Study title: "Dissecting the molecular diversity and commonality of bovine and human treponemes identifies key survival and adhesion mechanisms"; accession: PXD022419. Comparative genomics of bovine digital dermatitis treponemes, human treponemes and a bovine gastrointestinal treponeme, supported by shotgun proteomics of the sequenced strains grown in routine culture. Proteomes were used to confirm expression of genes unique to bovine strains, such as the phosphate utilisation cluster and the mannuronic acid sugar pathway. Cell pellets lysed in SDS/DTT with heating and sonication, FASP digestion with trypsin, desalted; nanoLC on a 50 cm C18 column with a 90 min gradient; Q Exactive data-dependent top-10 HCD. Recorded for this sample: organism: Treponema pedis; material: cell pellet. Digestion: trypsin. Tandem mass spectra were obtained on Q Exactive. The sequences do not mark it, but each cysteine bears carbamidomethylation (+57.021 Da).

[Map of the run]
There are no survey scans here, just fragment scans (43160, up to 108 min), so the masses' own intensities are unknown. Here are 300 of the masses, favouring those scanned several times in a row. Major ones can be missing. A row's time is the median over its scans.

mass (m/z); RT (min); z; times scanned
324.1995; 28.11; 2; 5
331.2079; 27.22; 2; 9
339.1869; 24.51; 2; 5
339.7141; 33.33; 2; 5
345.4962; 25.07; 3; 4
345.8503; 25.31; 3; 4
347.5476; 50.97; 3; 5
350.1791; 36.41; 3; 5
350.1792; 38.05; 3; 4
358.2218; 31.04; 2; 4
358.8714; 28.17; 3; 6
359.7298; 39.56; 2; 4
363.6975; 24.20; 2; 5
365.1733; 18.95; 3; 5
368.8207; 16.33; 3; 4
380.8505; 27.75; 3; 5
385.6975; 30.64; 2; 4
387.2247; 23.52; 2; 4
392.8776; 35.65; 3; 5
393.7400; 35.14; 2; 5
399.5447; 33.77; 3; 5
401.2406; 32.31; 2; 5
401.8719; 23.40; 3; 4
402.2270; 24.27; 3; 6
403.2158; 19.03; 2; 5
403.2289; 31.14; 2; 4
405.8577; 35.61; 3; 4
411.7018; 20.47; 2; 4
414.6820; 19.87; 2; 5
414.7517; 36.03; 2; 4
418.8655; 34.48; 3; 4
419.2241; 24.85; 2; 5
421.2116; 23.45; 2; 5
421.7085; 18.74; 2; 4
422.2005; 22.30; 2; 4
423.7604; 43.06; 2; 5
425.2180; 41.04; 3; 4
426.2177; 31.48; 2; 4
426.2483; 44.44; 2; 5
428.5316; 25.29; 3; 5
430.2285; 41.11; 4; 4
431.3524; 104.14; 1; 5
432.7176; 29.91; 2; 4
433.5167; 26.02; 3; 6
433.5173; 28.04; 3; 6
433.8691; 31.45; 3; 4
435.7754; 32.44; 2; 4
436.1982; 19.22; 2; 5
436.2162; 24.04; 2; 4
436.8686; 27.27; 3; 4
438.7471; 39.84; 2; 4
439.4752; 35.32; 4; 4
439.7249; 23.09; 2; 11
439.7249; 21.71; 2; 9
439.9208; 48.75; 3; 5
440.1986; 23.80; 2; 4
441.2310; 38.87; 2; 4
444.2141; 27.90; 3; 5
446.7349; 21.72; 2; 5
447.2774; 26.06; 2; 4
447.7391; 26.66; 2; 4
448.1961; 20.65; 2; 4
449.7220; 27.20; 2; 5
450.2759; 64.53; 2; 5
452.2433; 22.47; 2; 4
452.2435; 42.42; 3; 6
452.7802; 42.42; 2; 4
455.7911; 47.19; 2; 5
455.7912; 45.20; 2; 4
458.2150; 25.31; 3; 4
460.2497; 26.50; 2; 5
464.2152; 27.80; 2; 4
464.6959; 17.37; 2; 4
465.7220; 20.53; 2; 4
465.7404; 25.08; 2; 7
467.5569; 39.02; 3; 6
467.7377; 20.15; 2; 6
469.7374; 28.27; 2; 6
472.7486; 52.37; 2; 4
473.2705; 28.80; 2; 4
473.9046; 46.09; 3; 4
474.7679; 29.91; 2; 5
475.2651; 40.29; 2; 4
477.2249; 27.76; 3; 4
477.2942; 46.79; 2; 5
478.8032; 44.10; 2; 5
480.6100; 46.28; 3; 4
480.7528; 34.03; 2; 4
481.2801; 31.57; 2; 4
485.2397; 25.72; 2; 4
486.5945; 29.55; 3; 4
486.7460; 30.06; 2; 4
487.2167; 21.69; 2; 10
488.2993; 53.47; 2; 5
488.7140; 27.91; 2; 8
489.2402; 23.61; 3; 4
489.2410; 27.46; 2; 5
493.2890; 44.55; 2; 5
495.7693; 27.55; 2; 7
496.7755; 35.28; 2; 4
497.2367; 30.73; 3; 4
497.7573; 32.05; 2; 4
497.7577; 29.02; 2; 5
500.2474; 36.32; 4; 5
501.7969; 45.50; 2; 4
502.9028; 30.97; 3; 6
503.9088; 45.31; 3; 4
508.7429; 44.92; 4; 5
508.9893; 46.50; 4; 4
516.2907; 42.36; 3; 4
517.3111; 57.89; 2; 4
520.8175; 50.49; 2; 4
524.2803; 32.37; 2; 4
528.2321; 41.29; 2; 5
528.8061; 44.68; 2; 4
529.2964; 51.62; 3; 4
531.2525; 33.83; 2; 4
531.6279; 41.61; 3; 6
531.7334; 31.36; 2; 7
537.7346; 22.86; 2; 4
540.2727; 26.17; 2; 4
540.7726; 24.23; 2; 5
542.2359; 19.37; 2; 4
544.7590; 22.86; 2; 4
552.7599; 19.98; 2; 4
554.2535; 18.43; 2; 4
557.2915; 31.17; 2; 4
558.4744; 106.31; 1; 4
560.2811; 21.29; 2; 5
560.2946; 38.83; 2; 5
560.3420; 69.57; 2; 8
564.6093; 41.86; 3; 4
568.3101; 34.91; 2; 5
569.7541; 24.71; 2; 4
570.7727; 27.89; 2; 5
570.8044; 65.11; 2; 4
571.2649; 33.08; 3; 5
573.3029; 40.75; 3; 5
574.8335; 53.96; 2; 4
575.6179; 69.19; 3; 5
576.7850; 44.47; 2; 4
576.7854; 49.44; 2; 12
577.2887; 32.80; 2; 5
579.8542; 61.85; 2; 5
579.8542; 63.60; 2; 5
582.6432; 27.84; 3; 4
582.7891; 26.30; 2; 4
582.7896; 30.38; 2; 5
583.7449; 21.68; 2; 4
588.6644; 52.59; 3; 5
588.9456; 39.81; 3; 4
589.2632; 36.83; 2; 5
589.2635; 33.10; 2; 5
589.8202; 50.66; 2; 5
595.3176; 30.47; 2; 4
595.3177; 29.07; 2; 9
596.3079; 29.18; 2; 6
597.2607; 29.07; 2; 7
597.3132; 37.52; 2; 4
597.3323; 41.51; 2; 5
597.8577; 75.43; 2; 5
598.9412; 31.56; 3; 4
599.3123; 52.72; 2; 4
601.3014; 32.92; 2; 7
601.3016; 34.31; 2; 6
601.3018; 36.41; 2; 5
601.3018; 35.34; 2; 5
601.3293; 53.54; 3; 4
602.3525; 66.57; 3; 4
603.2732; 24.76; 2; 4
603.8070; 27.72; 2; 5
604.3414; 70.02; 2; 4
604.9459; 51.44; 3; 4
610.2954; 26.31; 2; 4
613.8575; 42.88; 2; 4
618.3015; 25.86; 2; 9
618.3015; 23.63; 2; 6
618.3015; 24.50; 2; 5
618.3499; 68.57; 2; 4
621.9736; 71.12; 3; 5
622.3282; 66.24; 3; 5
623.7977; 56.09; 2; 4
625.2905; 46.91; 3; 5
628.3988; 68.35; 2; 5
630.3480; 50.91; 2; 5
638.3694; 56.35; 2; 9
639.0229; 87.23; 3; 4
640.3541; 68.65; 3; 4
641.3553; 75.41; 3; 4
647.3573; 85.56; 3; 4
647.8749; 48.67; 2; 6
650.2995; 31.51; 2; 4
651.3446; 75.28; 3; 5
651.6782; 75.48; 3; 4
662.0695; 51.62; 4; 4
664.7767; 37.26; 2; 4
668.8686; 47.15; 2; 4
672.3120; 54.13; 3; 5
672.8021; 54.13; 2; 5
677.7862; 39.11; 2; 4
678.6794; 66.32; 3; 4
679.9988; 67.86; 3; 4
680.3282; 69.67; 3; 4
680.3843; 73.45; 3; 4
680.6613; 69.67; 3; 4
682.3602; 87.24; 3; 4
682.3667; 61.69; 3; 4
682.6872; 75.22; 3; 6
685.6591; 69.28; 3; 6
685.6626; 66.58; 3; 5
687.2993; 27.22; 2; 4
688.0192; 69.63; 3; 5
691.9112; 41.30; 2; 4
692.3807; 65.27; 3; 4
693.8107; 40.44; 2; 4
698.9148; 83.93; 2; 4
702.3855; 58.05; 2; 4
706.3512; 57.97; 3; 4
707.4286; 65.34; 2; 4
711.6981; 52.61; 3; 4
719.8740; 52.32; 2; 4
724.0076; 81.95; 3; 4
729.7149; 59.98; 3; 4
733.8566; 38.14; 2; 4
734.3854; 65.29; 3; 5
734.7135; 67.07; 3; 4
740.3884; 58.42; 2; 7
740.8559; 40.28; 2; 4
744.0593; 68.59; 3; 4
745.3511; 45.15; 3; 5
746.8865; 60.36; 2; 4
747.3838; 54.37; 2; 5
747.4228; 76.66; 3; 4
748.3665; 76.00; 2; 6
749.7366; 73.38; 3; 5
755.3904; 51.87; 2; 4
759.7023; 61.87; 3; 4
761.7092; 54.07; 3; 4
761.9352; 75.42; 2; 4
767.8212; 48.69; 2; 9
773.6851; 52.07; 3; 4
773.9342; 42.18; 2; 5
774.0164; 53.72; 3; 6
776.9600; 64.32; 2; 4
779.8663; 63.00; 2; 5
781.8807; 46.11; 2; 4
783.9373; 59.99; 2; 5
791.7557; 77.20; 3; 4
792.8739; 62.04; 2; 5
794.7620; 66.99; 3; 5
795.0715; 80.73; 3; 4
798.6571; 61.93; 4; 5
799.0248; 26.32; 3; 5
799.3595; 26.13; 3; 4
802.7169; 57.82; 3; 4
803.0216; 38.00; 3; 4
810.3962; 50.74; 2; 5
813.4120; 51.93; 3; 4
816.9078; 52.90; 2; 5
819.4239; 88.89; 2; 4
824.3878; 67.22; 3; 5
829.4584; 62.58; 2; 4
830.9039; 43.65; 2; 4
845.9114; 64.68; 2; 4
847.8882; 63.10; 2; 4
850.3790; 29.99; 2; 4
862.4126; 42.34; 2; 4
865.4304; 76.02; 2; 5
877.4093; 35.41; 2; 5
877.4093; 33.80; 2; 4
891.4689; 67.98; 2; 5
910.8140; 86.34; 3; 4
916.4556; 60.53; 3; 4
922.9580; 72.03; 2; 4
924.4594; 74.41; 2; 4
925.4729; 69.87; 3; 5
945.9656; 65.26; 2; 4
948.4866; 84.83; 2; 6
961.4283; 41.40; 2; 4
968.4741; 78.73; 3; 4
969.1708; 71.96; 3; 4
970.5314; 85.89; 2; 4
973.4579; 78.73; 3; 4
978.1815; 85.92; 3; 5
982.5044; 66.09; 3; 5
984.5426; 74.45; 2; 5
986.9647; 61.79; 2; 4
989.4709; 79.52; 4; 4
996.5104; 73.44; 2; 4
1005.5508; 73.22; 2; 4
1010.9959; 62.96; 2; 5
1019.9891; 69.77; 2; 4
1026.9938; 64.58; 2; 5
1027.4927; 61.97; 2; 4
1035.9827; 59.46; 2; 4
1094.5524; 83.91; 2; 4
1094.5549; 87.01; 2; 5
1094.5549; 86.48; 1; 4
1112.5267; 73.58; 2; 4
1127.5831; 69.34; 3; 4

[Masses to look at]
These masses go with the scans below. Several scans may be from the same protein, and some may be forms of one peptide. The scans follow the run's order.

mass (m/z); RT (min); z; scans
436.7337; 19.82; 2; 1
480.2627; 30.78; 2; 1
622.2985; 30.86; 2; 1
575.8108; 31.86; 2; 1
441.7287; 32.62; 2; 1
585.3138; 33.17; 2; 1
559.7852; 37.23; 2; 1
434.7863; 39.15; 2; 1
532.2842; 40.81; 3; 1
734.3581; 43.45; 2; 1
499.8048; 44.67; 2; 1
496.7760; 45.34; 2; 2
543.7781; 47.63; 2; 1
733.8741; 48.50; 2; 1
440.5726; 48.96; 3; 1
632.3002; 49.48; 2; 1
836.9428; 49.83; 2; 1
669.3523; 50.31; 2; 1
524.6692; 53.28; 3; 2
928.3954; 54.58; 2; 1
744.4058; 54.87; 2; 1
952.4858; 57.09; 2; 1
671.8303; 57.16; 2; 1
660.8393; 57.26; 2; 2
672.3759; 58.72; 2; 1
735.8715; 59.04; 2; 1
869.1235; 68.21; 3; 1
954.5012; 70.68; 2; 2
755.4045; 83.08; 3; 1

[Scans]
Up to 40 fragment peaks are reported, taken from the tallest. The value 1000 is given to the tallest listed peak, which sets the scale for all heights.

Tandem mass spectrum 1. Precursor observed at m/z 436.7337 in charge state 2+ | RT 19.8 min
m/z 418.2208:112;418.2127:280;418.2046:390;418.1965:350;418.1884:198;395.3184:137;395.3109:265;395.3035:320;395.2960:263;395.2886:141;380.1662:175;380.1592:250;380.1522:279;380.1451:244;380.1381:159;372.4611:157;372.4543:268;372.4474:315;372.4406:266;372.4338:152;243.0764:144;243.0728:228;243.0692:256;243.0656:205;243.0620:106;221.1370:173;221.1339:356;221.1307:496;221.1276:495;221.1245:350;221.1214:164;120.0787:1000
Assignments: 418.2046 [y3 +ENR]
Best candidate: QNLVENR [60%]
Protein: Cytidylate kinase (cmk, A0AA87NSD3, Treponema medium), if the peptide is right

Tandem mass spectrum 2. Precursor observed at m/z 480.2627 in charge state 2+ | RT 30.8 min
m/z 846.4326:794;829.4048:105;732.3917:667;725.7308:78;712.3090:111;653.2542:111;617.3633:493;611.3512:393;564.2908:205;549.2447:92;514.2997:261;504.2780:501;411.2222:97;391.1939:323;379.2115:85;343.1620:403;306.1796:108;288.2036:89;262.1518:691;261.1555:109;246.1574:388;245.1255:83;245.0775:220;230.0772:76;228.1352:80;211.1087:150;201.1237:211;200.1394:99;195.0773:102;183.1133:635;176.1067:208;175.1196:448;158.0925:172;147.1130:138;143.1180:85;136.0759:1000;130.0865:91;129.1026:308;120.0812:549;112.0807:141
Assignments: 175.1196 [y1 +R], 262.1518 [y2 +S], 391.1939 [y3 +E], 504.2780 [y4 +I], 617.3633 [y5 +L], 732.3917 [y6 +D], 846.4326 [y7 +N], 228.1352 [b2 +IN], 343.1620 [b3 +D], 158.0925 [y1-NH3], 245.1255 [y2-NH3], 829.4048 [y7-NH3], 211.1087 [b2-NH3], 200.1394 [a2], 230.0772 [internal-ND]
Best candidate: INDLIESR [99%]
Protein: HAMP domain-containing protein (TPE_0358, S6A7X7, Treponema pedis)

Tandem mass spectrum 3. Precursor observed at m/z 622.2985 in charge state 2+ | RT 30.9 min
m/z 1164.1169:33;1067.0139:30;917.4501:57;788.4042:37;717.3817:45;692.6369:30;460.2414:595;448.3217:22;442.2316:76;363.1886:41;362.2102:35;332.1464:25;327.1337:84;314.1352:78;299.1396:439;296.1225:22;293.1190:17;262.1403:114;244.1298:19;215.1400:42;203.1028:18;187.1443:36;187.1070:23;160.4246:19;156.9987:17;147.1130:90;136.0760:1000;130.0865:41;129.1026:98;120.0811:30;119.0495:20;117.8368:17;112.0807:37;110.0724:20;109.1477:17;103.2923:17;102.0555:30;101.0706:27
Assignments: 147.1130 [y1 +K], 262.1403 [y2 +D], 363.1886 [y3 +T], 460.2414 [y4 +P], 717.3817 [y7 +SGI], 917.4501 [y9 +EA], 327.1337 [b2 +YY], 129.1026 [y1-H2O], 130.0865 [y1-NH3], 244.1298 [y2-H2O], 442.2316 [y4-H2O], 299.1396 [a2], 296.1225 [internal-PTD-H2O], 314.1352 [internal-PTD], 102.0555 [E immonium], 136.0760 [Y immonium]
Best candidate: YYEASGIPTDK [99%]
Protein: Glutamate synthase (NADPH) small subunit (TPE_2308, S5ZQ60, Treponema pedis)

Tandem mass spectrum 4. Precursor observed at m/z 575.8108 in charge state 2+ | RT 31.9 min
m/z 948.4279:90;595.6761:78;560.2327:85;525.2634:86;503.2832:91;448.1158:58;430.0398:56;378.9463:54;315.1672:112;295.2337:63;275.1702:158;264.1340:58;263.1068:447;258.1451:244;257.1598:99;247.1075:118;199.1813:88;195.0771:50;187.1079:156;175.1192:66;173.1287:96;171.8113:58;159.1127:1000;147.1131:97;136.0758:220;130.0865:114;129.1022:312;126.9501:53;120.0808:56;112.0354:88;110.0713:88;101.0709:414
Assignments: 147.1131 [y1 +K], 275.1702 [y2 +Q], 503.2832 [y4 +DI], 187.1079 [b2 +SV], 315.1672 [b3 +Q], 129.1022 [y1-H2O], 130.0865 [y1-NH3], 257.1598 [y2-H2O], 258.1451 [y2-NH3], 159.1127 [a2], 101.0709 [Q immonium], 136.0758 [Y immonium]
Best candidate: SVQYVADIQK [85%]
Protein: HAMP domain-containing protein (TPE_0358, S6A7X7, Treponema pedis)

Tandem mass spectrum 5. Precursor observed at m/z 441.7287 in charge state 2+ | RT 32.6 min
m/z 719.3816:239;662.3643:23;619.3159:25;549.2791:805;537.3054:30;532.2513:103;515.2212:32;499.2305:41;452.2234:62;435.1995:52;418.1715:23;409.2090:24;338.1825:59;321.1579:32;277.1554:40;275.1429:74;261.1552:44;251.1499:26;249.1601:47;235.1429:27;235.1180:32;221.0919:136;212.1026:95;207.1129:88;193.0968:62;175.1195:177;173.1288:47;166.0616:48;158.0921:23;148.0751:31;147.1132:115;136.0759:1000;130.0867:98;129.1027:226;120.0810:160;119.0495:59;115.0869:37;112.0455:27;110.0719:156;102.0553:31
Assignments: 175.1195 [y1 +R], 338.1825 [y2 +Y], 452.2234 [y3 +N], 549.2791 [y4 +P], 275.1429 [y4++], 662.3643 [y5 +I], 719.3816 [y6 +G], 221.0919 [b2 +YG], 158.0921 [y1-NH3], 321.1579 [y2-NH3], 435.1995 [y3-NH3], 532.2513 [y4-NH3], 193.0968 [a2], 212.1026 [internal-PN], 136.0759 [Y immonium]
Best candidate: YGIPNYR [99%]
Protein: Glutamate synthase (NADPH) small subunit (TPE_2308, S5ZQ60, Treponema pedis)

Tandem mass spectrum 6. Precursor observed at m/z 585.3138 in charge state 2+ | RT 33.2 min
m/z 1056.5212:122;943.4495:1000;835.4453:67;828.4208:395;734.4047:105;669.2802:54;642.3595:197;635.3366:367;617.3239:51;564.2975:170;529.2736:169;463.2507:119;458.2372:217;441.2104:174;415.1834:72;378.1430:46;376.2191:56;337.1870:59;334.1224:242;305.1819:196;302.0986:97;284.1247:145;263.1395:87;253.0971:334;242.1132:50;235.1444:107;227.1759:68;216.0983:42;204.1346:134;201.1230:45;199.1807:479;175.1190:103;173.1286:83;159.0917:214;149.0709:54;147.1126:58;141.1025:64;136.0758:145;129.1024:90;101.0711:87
Assignments: 175.1190 [y1 +R], 458.2372 [y4 +PGE], 529.2736 [y5 +A], 642.3595 [y6 +I], 828.4208 [y8 +GE], 943.4495 [y9 +D], 227.1759 [b2 +II], 441.2104 [y4-NH3], 199.1807 [a2], 284.1247 [internal-PGE], 302.0986 [internal-DGE], 415.1834 [internal-IDGE]
Best candidate: IIDGEIAPGER [99%]
Protein: GntR family transcriptional regulator (TPE_0537, S5ZYB7, Treponema pedis)

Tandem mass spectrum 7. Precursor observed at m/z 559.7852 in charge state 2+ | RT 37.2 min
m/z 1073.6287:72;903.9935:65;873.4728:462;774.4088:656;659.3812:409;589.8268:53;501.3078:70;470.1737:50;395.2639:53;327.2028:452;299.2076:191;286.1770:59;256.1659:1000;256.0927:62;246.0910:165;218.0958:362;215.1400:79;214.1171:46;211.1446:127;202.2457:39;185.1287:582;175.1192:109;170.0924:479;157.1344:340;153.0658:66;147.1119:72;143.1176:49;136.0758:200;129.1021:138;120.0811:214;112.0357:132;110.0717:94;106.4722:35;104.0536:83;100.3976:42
Assignments: 175.1192 [y1 +R], 501.3078 [y4 +VNI], 659.3812 [y6 +SA], 774.4088 [y7 +D], 873.4728 [y8 +V], 246.0910 [b2 +NM], 218.0958 [a2], 327.2028 [internal-VNI], 104.0536 [M immonium]
Best candidate: NMVDSAVNIR [90%]
Protein: Glutamate synthase (NADPH) small subunit (TPE_2308, S5ZQ60, Treponema pedis)

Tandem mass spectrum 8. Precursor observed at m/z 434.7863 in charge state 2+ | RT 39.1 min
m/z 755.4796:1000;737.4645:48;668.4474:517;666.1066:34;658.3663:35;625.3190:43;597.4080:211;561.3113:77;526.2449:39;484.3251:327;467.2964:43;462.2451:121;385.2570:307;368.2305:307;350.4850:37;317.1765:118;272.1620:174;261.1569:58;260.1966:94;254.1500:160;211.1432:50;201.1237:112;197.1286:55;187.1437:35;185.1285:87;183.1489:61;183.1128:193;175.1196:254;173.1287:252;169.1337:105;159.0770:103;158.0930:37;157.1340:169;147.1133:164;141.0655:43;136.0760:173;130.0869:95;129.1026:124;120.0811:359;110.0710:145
Assignments: 175.1196 [y1 +R], 385.2570 [y3 +PI], 484.3251 [y4 +V], 597.4080 [y5 +I], 668.4474 [y6 +A], 755.4796 [y7 +S], 201.1237 [b2 +IS], 272.1620 [b3 +A], 158.0930 [y1-NH3], 368.2305 [y3-NH3], 467.2964 [y4-NH3], 737.4645 [y7-H2O], 183.1128 [b2-H2O], 254.1500 [b3-H2O], 173.1287 [a2], 141.0655 [internal-SA-H2O], 157.1340 [internal-AI-CO], 159.0770 [internal-SA], 169.1337 [internal-VP-CO], 183.1489 [internal-PI-CO], 185.1285 [internal-AI], 197.1286 [internal-VP], 211.1432 [internal-PI]
Best candidate: ISAIVPIR [50%]; or LSAIVPIR [50%]
The sequence fits with Ile and with Leu.
Protein: Cytidylate kinase (cmk, A0AA87NSD3, Treponema medium)

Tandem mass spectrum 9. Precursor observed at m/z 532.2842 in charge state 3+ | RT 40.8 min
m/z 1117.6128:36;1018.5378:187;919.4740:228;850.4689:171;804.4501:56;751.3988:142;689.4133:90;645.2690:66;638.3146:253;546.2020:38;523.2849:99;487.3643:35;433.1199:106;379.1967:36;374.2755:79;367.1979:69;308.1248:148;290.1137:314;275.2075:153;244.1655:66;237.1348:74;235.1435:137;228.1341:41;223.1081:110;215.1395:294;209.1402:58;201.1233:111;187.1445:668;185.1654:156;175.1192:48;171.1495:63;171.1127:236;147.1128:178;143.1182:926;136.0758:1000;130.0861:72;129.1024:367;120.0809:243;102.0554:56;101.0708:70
Assignments: 147.1128 [y1 +K], 275.2075 [y2 +K], 374.2755 [y3 +V], 487.3643 [y4 +I], 689.4133 [y6 +SD], 804.4501 [y7 +D], 919.4740 [y8 +D], 1018.5378 [y9 +V], 1117.6128 [y10 +V], 171.1127 [b2 +GL], 228.1341 [b3 +G], 129.1024 [y1-H2O], 130.0861 [y1-NH3], 143.1182 [a2], 290.1137 [internal-GSY-H2O], 308.1248 [internal-GSY], 433.1199 [internal-DDSD], 136.0758 [Y immonium]
Best candidate: GLGSYVVDDSDIVKK [99%]
Protein: GntR family transcriptional regulator (TPE_0537, S5ZYB7, Treponema pedis)

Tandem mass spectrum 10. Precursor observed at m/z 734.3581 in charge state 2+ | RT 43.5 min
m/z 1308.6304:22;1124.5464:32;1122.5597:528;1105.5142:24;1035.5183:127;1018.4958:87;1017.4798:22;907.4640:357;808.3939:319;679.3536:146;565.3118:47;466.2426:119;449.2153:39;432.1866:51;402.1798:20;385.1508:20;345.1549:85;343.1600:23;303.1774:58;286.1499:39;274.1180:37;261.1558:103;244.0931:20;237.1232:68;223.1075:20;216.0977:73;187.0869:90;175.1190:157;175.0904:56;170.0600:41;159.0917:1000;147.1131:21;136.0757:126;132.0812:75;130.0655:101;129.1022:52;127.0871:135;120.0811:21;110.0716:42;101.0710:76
Assignments: no ion series assigned
Best candidate: unknown
A peptide near this m/z would explain some peaks: SAWSQVENVYQR (2+, m/z 733.86): 175.1190 [y1], 303.1774 [y2], 345.1549 [b3], 432.1866 [b4], 466.2426 [y3], 565.3118 [y4], 679.3536 [y5], 808.3939 [y6], 907.4640 [y7], 1035.5183 [y8], 1122.5597 [y9], 1308.6304 [y10]

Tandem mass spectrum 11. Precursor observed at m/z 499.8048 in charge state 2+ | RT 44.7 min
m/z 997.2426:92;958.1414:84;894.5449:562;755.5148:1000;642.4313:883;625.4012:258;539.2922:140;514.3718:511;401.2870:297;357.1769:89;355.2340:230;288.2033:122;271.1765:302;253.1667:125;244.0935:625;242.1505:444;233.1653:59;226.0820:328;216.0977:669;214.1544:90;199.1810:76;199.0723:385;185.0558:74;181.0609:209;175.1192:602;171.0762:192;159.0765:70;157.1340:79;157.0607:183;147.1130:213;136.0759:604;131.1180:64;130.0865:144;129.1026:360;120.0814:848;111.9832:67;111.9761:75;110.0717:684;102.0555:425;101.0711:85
Assignments: 175.1192 [y1 +R], 288.2033 [y2 +I], 401.2870 [y3 +I], 514.3718 [y4 +I], 642.4313 [y5 +Q], 755.5148 [y6 +L], 244.0935 [b2 +NE], 357.1769 [b3 +L], 271.1765 [y2-NH3], 625.4012 [y5-NH3], 226.0820 [b2-H2O], 216.0977 [a2], 214.1544 [internal-LQ-CO], 242.1505 [internal-LQ], 355.2340 [internal-LQI], 101.0711 [Q immonium], 102.0555 [E immonium]
Best candidate: NELQIIIR [99%]
Protein: HAMP domain-containing protein (TPE_0358, S6A7X7, Treponema pedis)

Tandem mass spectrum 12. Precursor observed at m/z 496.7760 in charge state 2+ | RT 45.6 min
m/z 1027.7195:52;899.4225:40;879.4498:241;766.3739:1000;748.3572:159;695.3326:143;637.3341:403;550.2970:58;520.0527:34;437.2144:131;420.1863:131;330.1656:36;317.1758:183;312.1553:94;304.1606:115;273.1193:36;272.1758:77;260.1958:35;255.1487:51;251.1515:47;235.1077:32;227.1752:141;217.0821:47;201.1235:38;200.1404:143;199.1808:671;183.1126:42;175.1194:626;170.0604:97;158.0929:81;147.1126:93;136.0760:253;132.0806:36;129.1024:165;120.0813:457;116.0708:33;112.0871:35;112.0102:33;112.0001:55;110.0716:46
Assignments: 175.1194 [y1 +R], 437.2144 [y3 +FD], 550.2970 [y4 +I], 637.3341 [y5 +S], 766.3739 [y6 +E], 879.4498 [y7 +I], 227.1752 [b2 +II], 158.0929 [y1-NH3], 273.1193 [y2-NH3], 420.1863 [y3-NH3], 748.3572 [y6-H2O], 199.1808 [a2], 183.1126 [internal-SI-H2O], 201.1235 [internal-SI], 217.0821 [internal-ES], 312.1553 [internal-IES-H2O], 330.1656 [internal-IES], 112.0871 [R-NH3 immonium], 120.0813 [F immonium]
Best candidate: IIESIFDR [99%]
Protein: HAMP domain-containing protein (TPE_0358, S6A7X7, Treponema pedis)

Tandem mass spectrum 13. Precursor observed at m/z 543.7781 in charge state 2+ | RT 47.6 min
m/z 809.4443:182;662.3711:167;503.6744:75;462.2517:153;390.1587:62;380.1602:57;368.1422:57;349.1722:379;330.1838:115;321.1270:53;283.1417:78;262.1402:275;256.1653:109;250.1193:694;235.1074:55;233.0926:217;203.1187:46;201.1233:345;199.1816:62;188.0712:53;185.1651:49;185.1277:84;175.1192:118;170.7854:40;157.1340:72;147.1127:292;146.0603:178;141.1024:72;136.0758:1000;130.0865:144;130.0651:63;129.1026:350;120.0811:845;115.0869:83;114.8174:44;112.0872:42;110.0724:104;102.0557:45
Assignments: 147.1127 [y1 +K], 262.1402 [y2 +D], 349.1722 [y3 +S], 462.2517 [y4 +I], 662.3711 [y6 +SI], 809.4443 [y7 +F], 129.1026 [y1-H2O], 130.0865 [y1-NH3], 250.1193 [a2], 201.1233 [internal-SI], 235.1074 [internal-FS], 120.0811 [F immonium], 136.0758 [Y immonium]
Best candidate: NYFSIISDK [99%]
Protein: HAMP domain-containing protein (TPE_0358, S6A7X7, Treponema pedis)

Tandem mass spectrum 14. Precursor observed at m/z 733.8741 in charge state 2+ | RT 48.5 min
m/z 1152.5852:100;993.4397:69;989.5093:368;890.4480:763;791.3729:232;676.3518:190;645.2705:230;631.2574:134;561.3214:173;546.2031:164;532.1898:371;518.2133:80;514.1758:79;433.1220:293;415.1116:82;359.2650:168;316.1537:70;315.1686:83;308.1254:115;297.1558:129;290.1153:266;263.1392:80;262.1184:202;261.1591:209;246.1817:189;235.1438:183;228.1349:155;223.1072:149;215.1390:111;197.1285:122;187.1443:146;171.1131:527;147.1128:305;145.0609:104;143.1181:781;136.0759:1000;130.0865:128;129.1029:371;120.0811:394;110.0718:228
Compared with scan 9, this peptide measures about 128.10 Da lighter. Recurring here: scan 9's b2, b3 and y1. Shifted by that mass: scan 9's y3 to 246.1817 (y2 here), y4 to 359.2650 (y3 here), y6 to 561.3214 (y5 here), y7 to 676.3518 (y6 here), y8 to 791.3729 (y7 here).
Assignments: 147.1128 [y1 +K], 246.1817 [y2 +V], 359.2650 [y3 +I], 561.3214 [y5 +SD], 676.3518 [y6 +D], 791.3729 [y7 +D], 890.4480 [y8 +V], 989.5093 [y9 +V], 1152.5852 [y10 +Y], 171.1131 [b2 +GL], 228.1349 [b3 +G], 315.1686 [b4 +S], 129.1029 [y1-H2O], 130.0865 [y1-NH3], 297.1558 [b4-H2O], 143.1181 [a2], 145.0609 [internal-GS], 235.1438 [internal-YV-CO], 263.1392 [internal-YV], 290.1153 [internal-GSY-H2O], 308.1254 [internal-GSY], 433.1220 [internal-DDSD], 136.0759 [Y immonium]
Best candidate: GLGSYVVDDSDIVK [99%]
Protein: GntR family transcriptional regulator (TPE_0537, S5ZYB7, Treponema pedis)

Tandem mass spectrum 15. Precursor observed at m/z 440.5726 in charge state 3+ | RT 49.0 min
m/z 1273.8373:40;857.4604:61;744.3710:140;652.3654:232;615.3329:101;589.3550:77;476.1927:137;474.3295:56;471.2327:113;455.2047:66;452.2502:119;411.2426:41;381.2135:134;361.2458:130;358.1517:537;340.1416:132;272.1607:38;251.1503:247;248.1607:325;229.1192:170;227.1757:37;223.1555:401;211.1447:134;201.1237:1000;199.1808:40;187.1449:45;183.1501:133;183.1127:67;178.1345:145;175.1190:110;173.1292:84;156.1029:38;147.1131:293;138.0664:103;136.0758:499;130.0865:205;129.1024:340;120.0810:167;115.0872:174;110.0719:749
Assignments: 147.1131 [y1 +K], 248.1607 [y2 +T], 361.2458 [y3 +L], 474.3295 [y4 +L], 589.3550 [y5 +D], 358.1517 [b3 +GYH], 471.2327 [b4 +I], 129.1024 [y1-H2O], 130.0865 [y1-NH3], 340.1416 [b3-H2O], 183.1501 [internal-IP-CO], 199.1808 [internal-LL-CO], 201.1237 [internal-DL-CO], 211.1447 [internal-IP], 223.1555 [internal-HI-CO], 227.1757 [internal-LL], 229.1192 [internal-DL], 251.1503 [internal-HI], 110.0719 [H immonium], 136.0758 [Y immonium]
Best candidate: GYHIPYDLLTK [99%]
Protein: SK/SpoIIIE family protein (TPE_0812, S5ZYV4, Treponema pedis)

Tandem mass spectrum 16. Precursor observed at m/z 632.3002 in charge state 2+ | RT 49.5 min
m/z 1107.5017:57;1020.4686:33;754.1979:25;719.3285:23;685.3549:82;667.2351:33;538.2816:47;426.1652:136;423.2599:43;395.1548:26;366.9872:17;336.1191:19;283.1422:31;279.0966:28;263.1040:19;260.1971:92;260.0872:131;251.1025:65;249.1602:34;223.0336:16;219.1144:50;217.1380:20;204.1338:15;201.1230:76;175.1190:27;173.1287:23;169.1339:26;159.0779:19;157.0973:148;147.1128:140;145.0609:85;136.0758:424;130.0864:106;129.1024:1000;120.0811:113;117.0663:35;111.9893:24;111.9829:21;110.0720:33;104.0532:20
Assignments: 147.1128 [y1 +K], 260.1971 [y2 +I], 423.2599 [y3 +Y], 538.2816 [y4 +D], 685.3549 [y5 +F], 1020.4686 [y8 +GDY], 1107.5017 [y9 +S], 157.0973 [b2 +GV], 130.0864 [y1-NH3], 283.1422 [b4-H2O], 129.1024 [a2], 117.0663 [internal-SG-CO], 145.0609 [internal-SG], 251.1025 [internal-DY-CO], 260.0872 [internal-SGD], 263.1040 [internal-FD], 279.0966 [internal-DY], 336.1191 [internal-GDY], 426.1652 [internal-DYF], 120.0811 [F immonium], 136.0758 [Y immonium]
Best candidate: GVSGDYFDYIK [99%]
Protein: HAMP domain-containing protein (TPE_0358, S6A7X7, Treponema pedis)

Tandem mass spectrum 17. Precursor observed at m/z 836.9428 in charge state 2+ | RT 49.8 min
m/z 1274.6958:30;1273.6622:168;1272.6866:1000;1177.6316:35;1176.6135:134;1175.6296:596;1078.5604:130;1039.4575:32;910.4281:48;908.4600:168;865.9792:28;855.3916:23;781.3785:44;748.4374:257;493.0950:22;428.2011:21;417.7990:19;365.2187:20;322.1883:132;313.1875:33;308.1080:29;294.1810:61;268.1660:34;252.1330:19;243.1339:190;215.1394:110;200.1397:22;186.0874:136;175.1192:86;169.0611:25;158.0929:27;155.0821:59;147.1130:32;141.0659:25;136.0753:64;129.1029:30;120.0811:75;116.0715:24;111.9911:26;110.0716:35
Assignments: 175.1192 [y1 +R], 748.4374 [y6], 908.4600 [y7 +C], 1078.5604 [y9 +GL], 1175.6296 [y10 +P], 1272.6866 [y11 +P], 243.1339 [b2 +IE], 158.0929 [y1-NH3], 215.1394 [a2], 155.0821 [internal-PG], 252.1330 [internal-PPG], 268.1660 [internal-PGL], 365.2187 [internal-PPGL], 136.0753 [Y immonium]
Best candidate: IEASPPGLCPVYITR [99%]
Protein: Glutamate synthase (NADPH) small subunit (TPE_2308, S5ZQ60, Treponema pedis)

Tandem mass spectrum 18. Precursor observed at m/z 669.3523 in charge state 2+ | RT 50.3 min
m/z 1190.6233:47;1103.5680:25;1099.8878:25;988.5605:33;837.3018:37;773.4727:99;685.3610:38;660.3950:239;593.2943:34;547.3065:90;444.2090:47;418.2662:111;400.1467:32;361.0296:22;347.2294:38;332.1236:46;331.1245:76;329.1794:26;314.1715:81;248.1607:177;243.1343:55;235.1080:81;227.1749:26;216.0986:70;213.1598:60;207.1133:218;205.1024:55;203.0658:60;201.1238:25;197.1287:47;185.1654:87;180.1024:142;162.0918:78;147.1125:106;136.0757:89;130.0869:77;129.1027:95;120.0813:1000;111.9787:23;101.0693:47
Assignments: 147.1125 [y1 +K], 248.1607 [y2 +T], 347.2294 [y3 +V], 418.2662 [y4 +A], 547.3065 [y5 +E], 660.3950 [y6 +I], 773.4727 [y7 +I], 988.5605 [y9 +SQ], 1190.6233 [y11 +SD], 235.1080 [b2 +FS], 129.1027 [y1-H2O], 130.0869 [y1-NH3], 332.1236 [b3-H2O], 207.1133 [a2], 201.1238 [internal-VT], 203.0658 [internal-SD], 216.0986 [internal-SQ], 227.1749 [internal-II], 243.1343 [internal-IE], 314.1715 [internal-IEA], 329.1794 [internal-SQI], 331.1245 [internal-DSQ], 444.2090 [internal-DSQI], 101.0693 [Q immonium], 120.0813 [F immonium]
Best candidate: FSDSQIIEAVTK [99%]
Protein: GntR family transcriptional regulator (TPE_0537, S5ZYB7, Treponema pedis)

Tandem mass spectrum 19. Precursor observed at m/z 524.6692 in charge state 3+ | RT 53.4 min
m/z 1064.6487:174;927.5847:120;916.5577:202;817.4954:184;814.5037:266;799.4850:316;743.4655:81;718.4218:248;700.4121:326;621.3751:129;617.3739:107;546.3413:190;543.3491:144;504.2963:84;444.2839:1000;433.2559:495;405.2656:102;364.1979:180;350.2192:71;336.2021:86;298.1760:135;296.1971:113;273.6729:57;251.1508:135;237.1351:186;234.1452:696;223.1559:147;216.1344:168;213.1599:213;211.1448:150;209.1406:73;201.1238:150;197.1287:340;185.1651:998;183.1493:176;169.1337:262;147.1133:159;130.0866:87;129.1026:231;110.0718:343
Assignments: 147.1133 [y1 +K], 234.1452 [y2 +S], 444.2839 [y4 +PI], 543.3491 [y5 +V], 743.4655 [y7 +TV], 814.5037 [y8 +A], 927.5847 [y9 +I], 1064.6487 [y10 +H], 213.1599 [b2 +VL], 129.1026 [y1-H2O], 130.0866 [y1-NH3], 216.1344 [y2-H2O], 185.1651 [a2], 169.1337 [internal-PV-CO], 183.1493 [internal-LP-CO], 197.1287 [internal-PV], 201.1238 [internal-TV], 209.1406 [internal-VH-CO], 211.1448 [internal-LP], 223.1559 [internal-HI-CO], 237.1351 [internal-VH], 251.1508 [internal-HI], 296.1971 [internal-PVV], 298.1760 [internal-PIS], 336.2021 [internal-VVH], 350.2192 [internal-VHI], 433.2559 [internal-PVVH], 546.3413 [internal-PVVHI], 617.3739 [internal-PVVHIA], 110.0718 [H immonium]
Best candidate: VLPVVHIATVVPISK [99%]
Protein: Glycine reductase complex selenoprotein GrdB2 (grdB-2, S6A4P0, Treponema pedis)

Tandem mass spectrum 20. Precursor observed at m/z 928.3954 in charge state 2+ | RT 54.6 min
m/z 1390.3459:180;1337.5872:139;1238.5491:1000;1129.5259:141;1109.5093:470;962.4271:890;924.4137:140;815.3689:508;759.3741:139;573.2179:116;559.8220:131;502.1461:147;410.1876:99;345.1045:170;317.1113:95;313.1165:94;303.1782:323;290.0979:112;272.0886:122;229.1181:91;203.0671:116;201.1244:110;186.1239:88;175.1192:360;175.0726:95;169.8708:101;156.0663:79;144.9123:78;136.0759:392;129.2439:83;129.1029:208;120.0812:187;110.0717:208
Assignments: 175.1192 [y1 +R], 303.1782 [y3 +GA], 815.3689 [y7], 962.4271 [y8 +F], 1109.5093 [y9 +F], 1238.5491 [y10 +E], 175.0726 [b2 +SS], 290.0979 [b3 +D], 272.0886 [b3-H2O], 502.1461 [b5-NH3], 201.1244 [internal-VE-CO], 203.0671 [internal-SD], 229.1181 [internal-VE], 345.1045 [internal-DDN], 120.0812 [F immonium], 136.0759 [Y immonium]
Best candidate: SSDDNVEFFGYYEGAR [99%]
Protein: HAMP domain-containing protein (TPE_0358, S6A7X7, Treponema pedis)

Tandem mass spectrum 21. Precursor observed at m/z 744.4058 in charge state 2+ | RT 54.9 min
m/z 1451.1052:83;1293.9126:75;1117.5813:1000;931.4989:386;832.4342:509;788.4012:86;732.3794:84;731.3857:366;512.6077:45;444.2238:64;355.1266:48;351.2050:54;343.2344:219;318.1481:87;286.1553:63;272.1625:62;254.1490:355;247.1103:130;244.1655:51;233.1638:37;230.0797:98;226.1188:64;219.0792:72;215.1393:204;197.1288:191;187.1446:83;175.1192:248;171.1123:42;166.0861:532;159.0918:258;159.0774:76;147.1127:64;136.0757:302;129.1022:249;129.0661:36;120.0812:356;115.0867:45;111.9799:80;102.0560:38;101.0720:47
Assignments: 175.1192 [y1 +R], 731.3857 [y6], 832.4342 [y7 +T], 931.4989 [y8 +V], 1117.5813 [y9 +W], 215.1393 [b2 +LT], 272.1625 [b3 +G], 197.1288 [b2-H2O], 254.1490 [b3-H2O], 187.1446 [a2], 244.1655 [a3], 159.0774 [internal-TG], 226.1188 [internal-PQ], 286.1553 [internal-VW], 444.2238 [internal-TGVW], 101.0720 [Q immonium], 159.0918 [W immonium]
Best candidate: LTGVWVTPQMISR [98%]
Protein: Glutamate synthase (NADPH) small subunit (TPE_2308, S5ZQ60, Treponema pedis)

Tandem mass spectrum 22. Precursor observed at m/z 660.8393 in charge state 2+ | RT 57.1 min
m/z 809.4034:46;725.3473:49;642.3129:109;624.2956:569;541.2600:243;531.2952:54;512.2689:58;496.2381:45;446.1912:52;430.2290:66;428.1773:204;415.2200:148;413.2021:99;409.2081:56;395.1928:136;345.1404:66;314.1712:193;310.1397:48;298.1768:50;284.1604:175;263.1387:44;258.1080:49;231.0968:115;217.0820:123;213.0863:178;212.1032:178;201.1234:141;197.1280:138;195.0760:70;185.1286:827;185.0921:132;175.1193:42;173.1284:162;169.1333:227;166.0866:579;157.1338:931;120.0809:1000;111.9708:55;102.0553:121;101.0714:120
Assignments: 166.0866 [y1 +F], 809.4034 [y7], 185.1286 [b2 +AL], 314.1712 [b3 +E], 415.2200 [b4 +T], 512.2689 [b5 +P], 157.1338 [a2], 169.1333 [internal-PV-CO], 173.1284 [internal-TV-CO], 197.1280 [internal-PV], 201.1234 [internal-TV], 213.0863 [internal-ET-H2O], 217.0820 [internal-SE], 231.0968 [internal-ET], 258.1080 [internal-EQ], 284.1604 [internal-PVS], 298.1768 [internal-TPV], 345.1404 [internal-SEQ], 413.2021 [internal-PVSE], 446.1912 [internal-SEQT], 541.2600 [internal-PVSEQ], 642.3129 [internal-PVSEQT], 101.0714 [Q immonium], 102.0553 [E immonium], 120.0809 [F immonium]
Best candidate: ALETPVSEQTVF [90%]
Protein: Glycine reductase complex selenoprotein GrdB2 (grdB-2, S6A4P0, Treponema pedis)

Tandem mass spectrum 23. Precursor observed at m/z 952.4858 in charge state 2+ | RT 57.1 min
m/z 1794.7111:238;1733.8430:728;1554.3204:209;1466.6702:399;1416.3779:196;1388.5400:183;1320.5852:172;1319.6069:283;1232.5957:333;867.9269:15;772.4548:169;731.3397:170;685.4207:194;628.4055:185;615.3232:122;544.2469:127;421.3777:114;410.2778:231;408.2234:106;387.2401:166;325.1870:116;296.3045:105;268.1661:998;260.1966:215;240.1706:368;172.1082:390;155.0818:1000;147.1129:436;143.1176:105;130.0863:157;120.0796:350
Assignments: 147.1129 [y1 +K], 260.1966 [y2 +I], 628.4055 [y6], 685.4207 [y7 +G], 772.4548 [y8 +S], 1232.5957 [y13], 1319.6069 [y14 +S], 1466.6702 [y15 +F], 1733.8430 [y18 +PGL], 268.1661 [b3 +GLP], 325.1870 [b4 +G], 130.0863 [y1-NH3], 143.1176 [a2], 240.1706 [a3], 155.0818 [internal-PG], 120.0796 [F immonium]
Best candidate: GLPGLFSGGDCASGPATVIK [99%]
Protein: Glutamate synthase (NADPH) small subunit (TPE_2308, S5ZQ60, Treponema pedis)

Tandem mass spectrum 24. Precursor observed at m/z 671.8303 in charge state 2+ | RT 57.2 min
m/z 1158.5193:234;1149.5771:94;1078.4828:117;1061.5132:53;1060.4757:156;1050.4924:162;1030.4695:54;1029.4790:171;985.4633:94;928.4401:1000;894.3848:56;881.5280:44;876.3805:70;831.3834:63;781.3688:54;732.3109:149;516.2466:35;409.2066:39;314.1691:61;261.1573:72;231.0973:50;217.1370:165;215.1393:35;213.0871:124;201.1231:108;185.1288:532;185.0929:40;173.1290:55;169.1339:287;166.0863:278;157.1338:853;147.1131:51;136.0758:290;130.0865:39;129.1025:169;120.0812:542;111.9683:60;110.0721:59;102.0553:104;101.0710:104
Relative to scan 22, the neutral mass is about 21.98 Da heavier. Recurring here: that scan's b2, b3 and y1. Shifted by that mass: scan 22's y7 to 831.3834.
Assignments: 166.0863 [y1 +F], 732.3109 [y6], 831.3834 [y7 +V], 928.4401 [y8 +P], 1029.4790 [y9 +T], 1158.5193 [y10 +E], 185.1288 [b2 +AL], 314.1691 [b3 +E], 1078.4828 [b10], 1060.4757 [b10-H2O], 157.1338 [a2], 173.1290 [internal-TV-CO], 201.1231 [internal-TV], 213.0871 [internal-ET-H2O], 231.0973 [internal-ET], 101.0710 [Q immonium], 102.0553 [E immonium], 120.0812 [F immonium]
Best candidate: ALETPVSEQTVF and a sodium ion in place of a proton (+21.982 Da), position not fixed by the fragments [90%]
Protein: Glycine reductase complex selenoprotein GrdB2 (grdB-2, S6A4P0, Treponema pedis)

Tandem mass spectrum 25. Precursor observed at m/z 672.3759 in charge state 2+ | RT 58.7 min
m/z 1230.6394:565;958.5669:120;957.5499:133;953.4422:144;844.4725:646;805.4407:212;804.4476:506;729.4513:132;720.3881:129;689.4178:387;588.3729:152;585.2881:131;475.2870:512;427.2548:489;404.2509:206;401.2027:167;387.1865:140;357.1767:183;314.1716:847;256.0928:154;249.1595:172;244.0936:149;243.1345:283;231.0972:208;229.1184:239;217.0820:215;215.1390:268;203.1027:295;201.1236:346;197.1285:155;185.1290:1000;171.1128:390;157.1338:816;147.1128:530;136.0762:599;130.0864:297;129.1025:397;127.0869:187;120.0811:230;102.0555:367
Assignments: 147.1128 [y1 +K], 729.4513 [y6], 844.4725 [y7 +D], 957.5499 [y8 +I], 1230.6394 [y11 +GTD], 171.1128 [b2 +IG], 387.1865 [b4 +TD], 129.1025 [y1-H2O], 130.0864 [y1-NH3], 953.4422 [b9-H2O], 357.1767 [internal-LNE], 102.0555 [E immonium]
Best candidate: IGTDIDLNELIK [99%]
Protein: Glutamate synthase (NADPH) small subunit (TPE_2308, S5ZQ60, Treponema pedis)
Probable second peptide in the scan: ALEIISNDENIDTIAASVK (3+, m/z 672.69): 185.1290 [b2], 314.1716 [b3], 404.2509 [y4], 427.2548 [b4], 475.2870 [y5], 588.3729 [y6], 689.4178 [y7], 804.4476 [y8]

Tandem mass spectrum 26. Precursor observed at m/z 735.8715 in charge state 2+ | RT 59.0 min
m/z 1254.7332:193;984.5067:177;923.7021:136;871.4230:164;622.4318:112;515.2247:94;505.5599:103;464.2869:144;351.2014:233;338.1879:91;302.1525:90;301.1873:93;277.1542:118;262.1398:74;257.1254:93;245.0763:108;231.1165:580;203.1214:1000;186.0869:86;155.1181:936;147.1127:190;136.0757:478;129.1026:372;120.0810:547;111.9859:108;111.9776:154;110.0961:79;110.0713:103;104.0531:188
Assignments: 147.1127 [y1 +K], 351.2014 [y3 +GF], 464.2869 [y4 +L], 871.4230 [y7 +DEY], 984.5067 [y8 +I], 231.1165 [b2 +VM], 302.1525 [b3 +A], 129.1026 [y1-H2O], 277.1542 [y2-NH3], 203.1214 [a2], 186.0869 [internal-AN], 245.0763 [internal-DE], 257.1254 [internal-AAN], 104.0531 [M immonium], 120.0810 [F immonium], 136.0757 [Y immonium]
Best candidate: VMAANIDEYLGFK [99%]
Protein: Glutamate synthase (NADPH) small subunit (TPE_2308, S5ZQ60, Treponema pedis)

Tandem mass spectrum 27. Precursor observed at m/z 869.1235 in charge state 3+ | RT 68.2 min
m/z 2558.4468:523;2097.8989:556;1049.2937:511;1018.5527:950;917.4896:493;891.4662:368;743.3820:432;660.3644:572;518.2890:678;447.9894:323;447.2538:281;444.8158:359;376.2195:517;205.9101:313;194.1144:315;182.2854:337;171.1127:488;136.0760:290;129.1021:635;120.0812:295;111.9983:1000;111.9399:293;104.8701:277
Assignments: 376.2195 [y4], 447.2538 [y5 +A], 518.2890 [y6 +A], 660.3644 [y8 +AA], 917.4896 [y11 +SGL], 1018.5527 [y12 +T], 743.3820 [b7], 129.1021 [y1-H2O]
Best candidate: SKDEIGILGTTINNMTSGLAAAAAASK [90%]
Protein: HAMP domain-containing protein (TPE_0358, S6A7X7, Treponema pedis)

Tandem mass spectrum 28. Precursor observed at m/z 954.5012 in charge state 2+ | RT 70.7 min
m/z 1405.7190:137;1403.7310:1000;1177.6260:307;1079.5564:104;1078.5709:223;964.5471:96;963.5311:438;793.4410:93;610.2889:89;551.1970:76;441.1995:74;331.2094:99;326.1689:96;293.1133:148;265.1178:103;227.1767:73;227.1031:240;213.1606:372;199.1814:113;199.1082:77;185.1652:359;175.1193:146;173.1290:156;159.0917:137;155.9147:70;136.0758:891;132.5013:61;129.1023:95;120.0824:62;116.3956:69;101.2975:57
Assignments: 175.1193 [y1 +R], 331.2094 [y3 +GV], 793.4410 [y6 +WYL], 963.5311 [y8 +GL], 1078.5709 [y9 +D], 1177.6260 [y10 +V], 1403.7310 [y12 +PE], 213.1606 [b2 +LV], 185.1652 [a2], 199.1082 [internal-EP-CO], 227.1031 [internal-EP], 265.1178 [internal-YE-CO], 293.1133 [internal-YE], 326.1689 [internal-PEV], 441.1995 [internal-PEVD], 136.0758 [Y immonium], 159.0917 [W immonium]
Best candidate: LVYEPEVDGLWYLGVR [99%]
Protein: HAMP domain-containing protein (TPE_0358, S6A7X7, Treponema pedis)

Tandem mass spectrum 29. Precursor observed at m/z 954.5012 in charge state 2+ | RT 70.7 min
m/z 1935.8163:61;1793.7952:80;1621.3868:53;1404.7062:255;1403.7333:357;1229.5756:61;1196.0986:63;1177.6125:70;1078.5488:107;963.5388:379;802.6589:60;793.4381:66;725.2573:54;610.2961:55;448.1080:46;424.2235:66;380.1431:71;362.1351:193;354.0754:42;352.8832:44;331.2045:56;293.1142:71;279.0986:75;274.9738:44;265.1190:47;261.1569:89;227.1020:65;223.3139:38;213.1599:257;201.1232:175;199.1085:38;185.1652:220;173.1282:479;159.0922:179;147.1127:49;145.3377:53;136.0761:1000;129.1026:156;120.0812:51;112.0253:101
Same precursor as scan 28 and at about the same time. The peaks in common include scan 28's b2, y3, y6, y8, y9 and y12.
Assignments: 331.2045 [y3 +GVR], 793.4381 [y6 +WYL], 963.5388 [y8 +GL], 1078.5488 [y9 +D], 1403.7333 [y12 +PEV], 213.1599 [b2 +LV], 185.1652 [a2], 199.1085 [internal-EP-CO], 227.1020 [internal-EP], 265.1190 [internal-YE-CO], 293.1142 [internal-YE], 136.0761 [Y immonium], 159.0922 [W immonium]
Best candidate: LVYEPEVDGLWYLGVR [90%]
Protein: HAMP domain-containing protein (TPE_0358, S6A7X7, Treponema pedis)

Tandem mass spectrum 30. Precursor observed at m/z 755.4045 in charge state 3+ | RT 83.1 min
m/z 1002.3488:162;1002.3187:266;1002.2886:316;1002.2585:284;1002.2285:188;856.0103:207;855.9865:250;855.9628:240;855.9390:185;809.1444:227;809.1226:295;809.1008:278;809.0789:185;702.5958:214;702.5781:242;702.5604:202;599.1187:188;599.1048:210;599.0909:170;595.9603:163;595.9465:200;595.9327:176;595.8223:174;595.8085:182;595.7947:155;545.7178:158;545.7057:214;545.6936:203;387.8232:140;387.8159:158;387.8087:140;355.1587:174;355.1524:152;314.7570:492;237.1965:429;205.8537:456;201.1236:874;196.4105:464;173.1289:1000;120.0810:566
Assignments: no ion series assigned
Best candidate: unassigned

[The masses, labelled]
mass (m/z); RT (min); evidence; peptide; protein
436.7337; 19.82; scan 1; QNLVENR (uncertain); cmk, if the peptide is right
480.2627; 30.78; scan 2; INDLIESR; HAMP domain-containing protein (S6A7X7)
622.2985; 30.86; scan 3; YYEASGIPTDK; Glutamate synthase (NADPH) small subunit (S5ZQ60)
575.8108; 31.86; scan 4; SVQYVADIQK; HAMP domain-containing protein (S6A7X7)
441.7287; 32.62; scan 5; YGIPNYR; Glutamate synthase (NADPH) small subunit (S5ZQ60)
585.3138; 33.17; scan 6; IIDGEIAPGER; GntR family transcriptional regulator (S5ZYB7)
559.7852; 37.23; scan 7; NMVDSAVNIR; Glutamate synthase (NADPH) small subunit (S5ZQ60)
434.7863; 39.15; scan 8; ISAIVPIR (I or L uncertain); cmk
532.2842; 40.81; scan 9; GLGSYVVDDSDIVKK; GntR family transcriptional regulator (S5ZYB7)
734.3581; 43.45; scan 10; unknown; -
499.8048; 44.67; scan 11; NELQIIIR; HAMP domain-containing protein (S6A7X7)
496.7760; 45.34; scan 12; IIESIFDR; HAMP domain-containing protein (S6A7X7)
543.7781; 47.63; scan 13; NYFSIISDK; HAMP domain-containing protein (S6A7X7)
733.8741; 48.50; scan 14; GLGSYVVDDSDIVK; GntR family transcriptional regulator (S5ZYB7)
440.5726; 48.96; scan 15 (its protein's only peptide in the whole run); GYHIPYDLLTK; SK/SpoIIIE family protein (S5ZYV4) (rests on one peptide)
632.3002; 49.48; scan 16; GVSGDYFDYIK; HAMP domain-containing protein (S6A7X7)
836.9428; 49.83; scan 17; IEASPPGLCPVYITR; Glutamate synthase (NADPH) small subunit (S5ZQ60)
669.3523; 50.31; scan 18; FSDSQIIEAVTK; GntR family transcriptional regulator (S5ZYB7)
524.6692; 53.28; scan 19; VLPVVHIATVVPISK; grdB-2
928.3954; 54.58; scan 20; SSDDNVEFFGYYEGAR; HAMP domain-containing protein (S6A7X7)
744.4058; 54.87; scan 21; LTGVWVTPQMISR; Glutamate synthase (NADPH) small subunit (S5ZQ60)
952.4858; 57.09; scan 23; GLPGLFSGGDCASGPATVIK; Glutamate synthase (NADPH) small subunit (S5ZQ60)
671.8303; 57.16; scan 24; ALETPVSEQTVF, carrying a sodium ion in place of a proton (+21.982 Da) at an undetermined site; grdB-2
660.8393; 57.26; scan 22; ALETPVSEQTVF; grdB-2
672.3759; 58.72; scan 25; IGTDIDLNELIK; Glutamate synthase (NADPH) small subunit (S5ZQ60)
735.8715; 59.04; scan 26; VMAANIDEYLGFK; Glutamate synthase (NADPH) small subunit (S5ZQ60)
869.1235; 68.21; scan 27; SKDEIGILGTTINNMTSGLAAAAAASK; HAMP domain-containing protein (S6A7X7)
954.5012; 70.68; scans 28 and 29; LVYEPEVDGLWYLGVR; HAMP domain-containing protein (S6A7X7)
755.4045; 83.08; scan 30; unknown; -

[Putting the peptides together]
- Scans 2, 4, 11, 12, 13, 16, 20, 27, 28 and 29: 9 peptides of HAMP domain-containing protein (TPE_0358, S6A7X7, Treponema pedis). These scans cover residues 456-471, 540-549, 693-701, 1006-1013, 1149-1175, 1204-1230, 1284-1291 and 1425-1432 of its 1544 residues.
- Scans 3, 5, 7, 17, 21, 23, 25 and 26: 8 peptides of Glutamate synthase (NADPH) small subunit (TPE_2308, S5ZQ60, Treponema pedis). These scans cover residues 29-43, 194-203, 267-273, 299-310, 428-440, 475-485, 498-517 and 524-536 of its 611 residues.
- Scans 6, 9, 14 and 18: 4 peptides of GntR family transcriptional regulator (TPE_0537, S5ZYB7, Treponema pedis). These scans cover residues 23-33, 69-83 and 105-116 of its 119 residues.
- Scans 19, 22 and 24: 2 peptides of Glycine reductase complex selenoprotein GrdB2 (grdB-2, S6A4P0, Treponema pedis). These scans cover residues 8-22 and 63-74 of its 74 residues.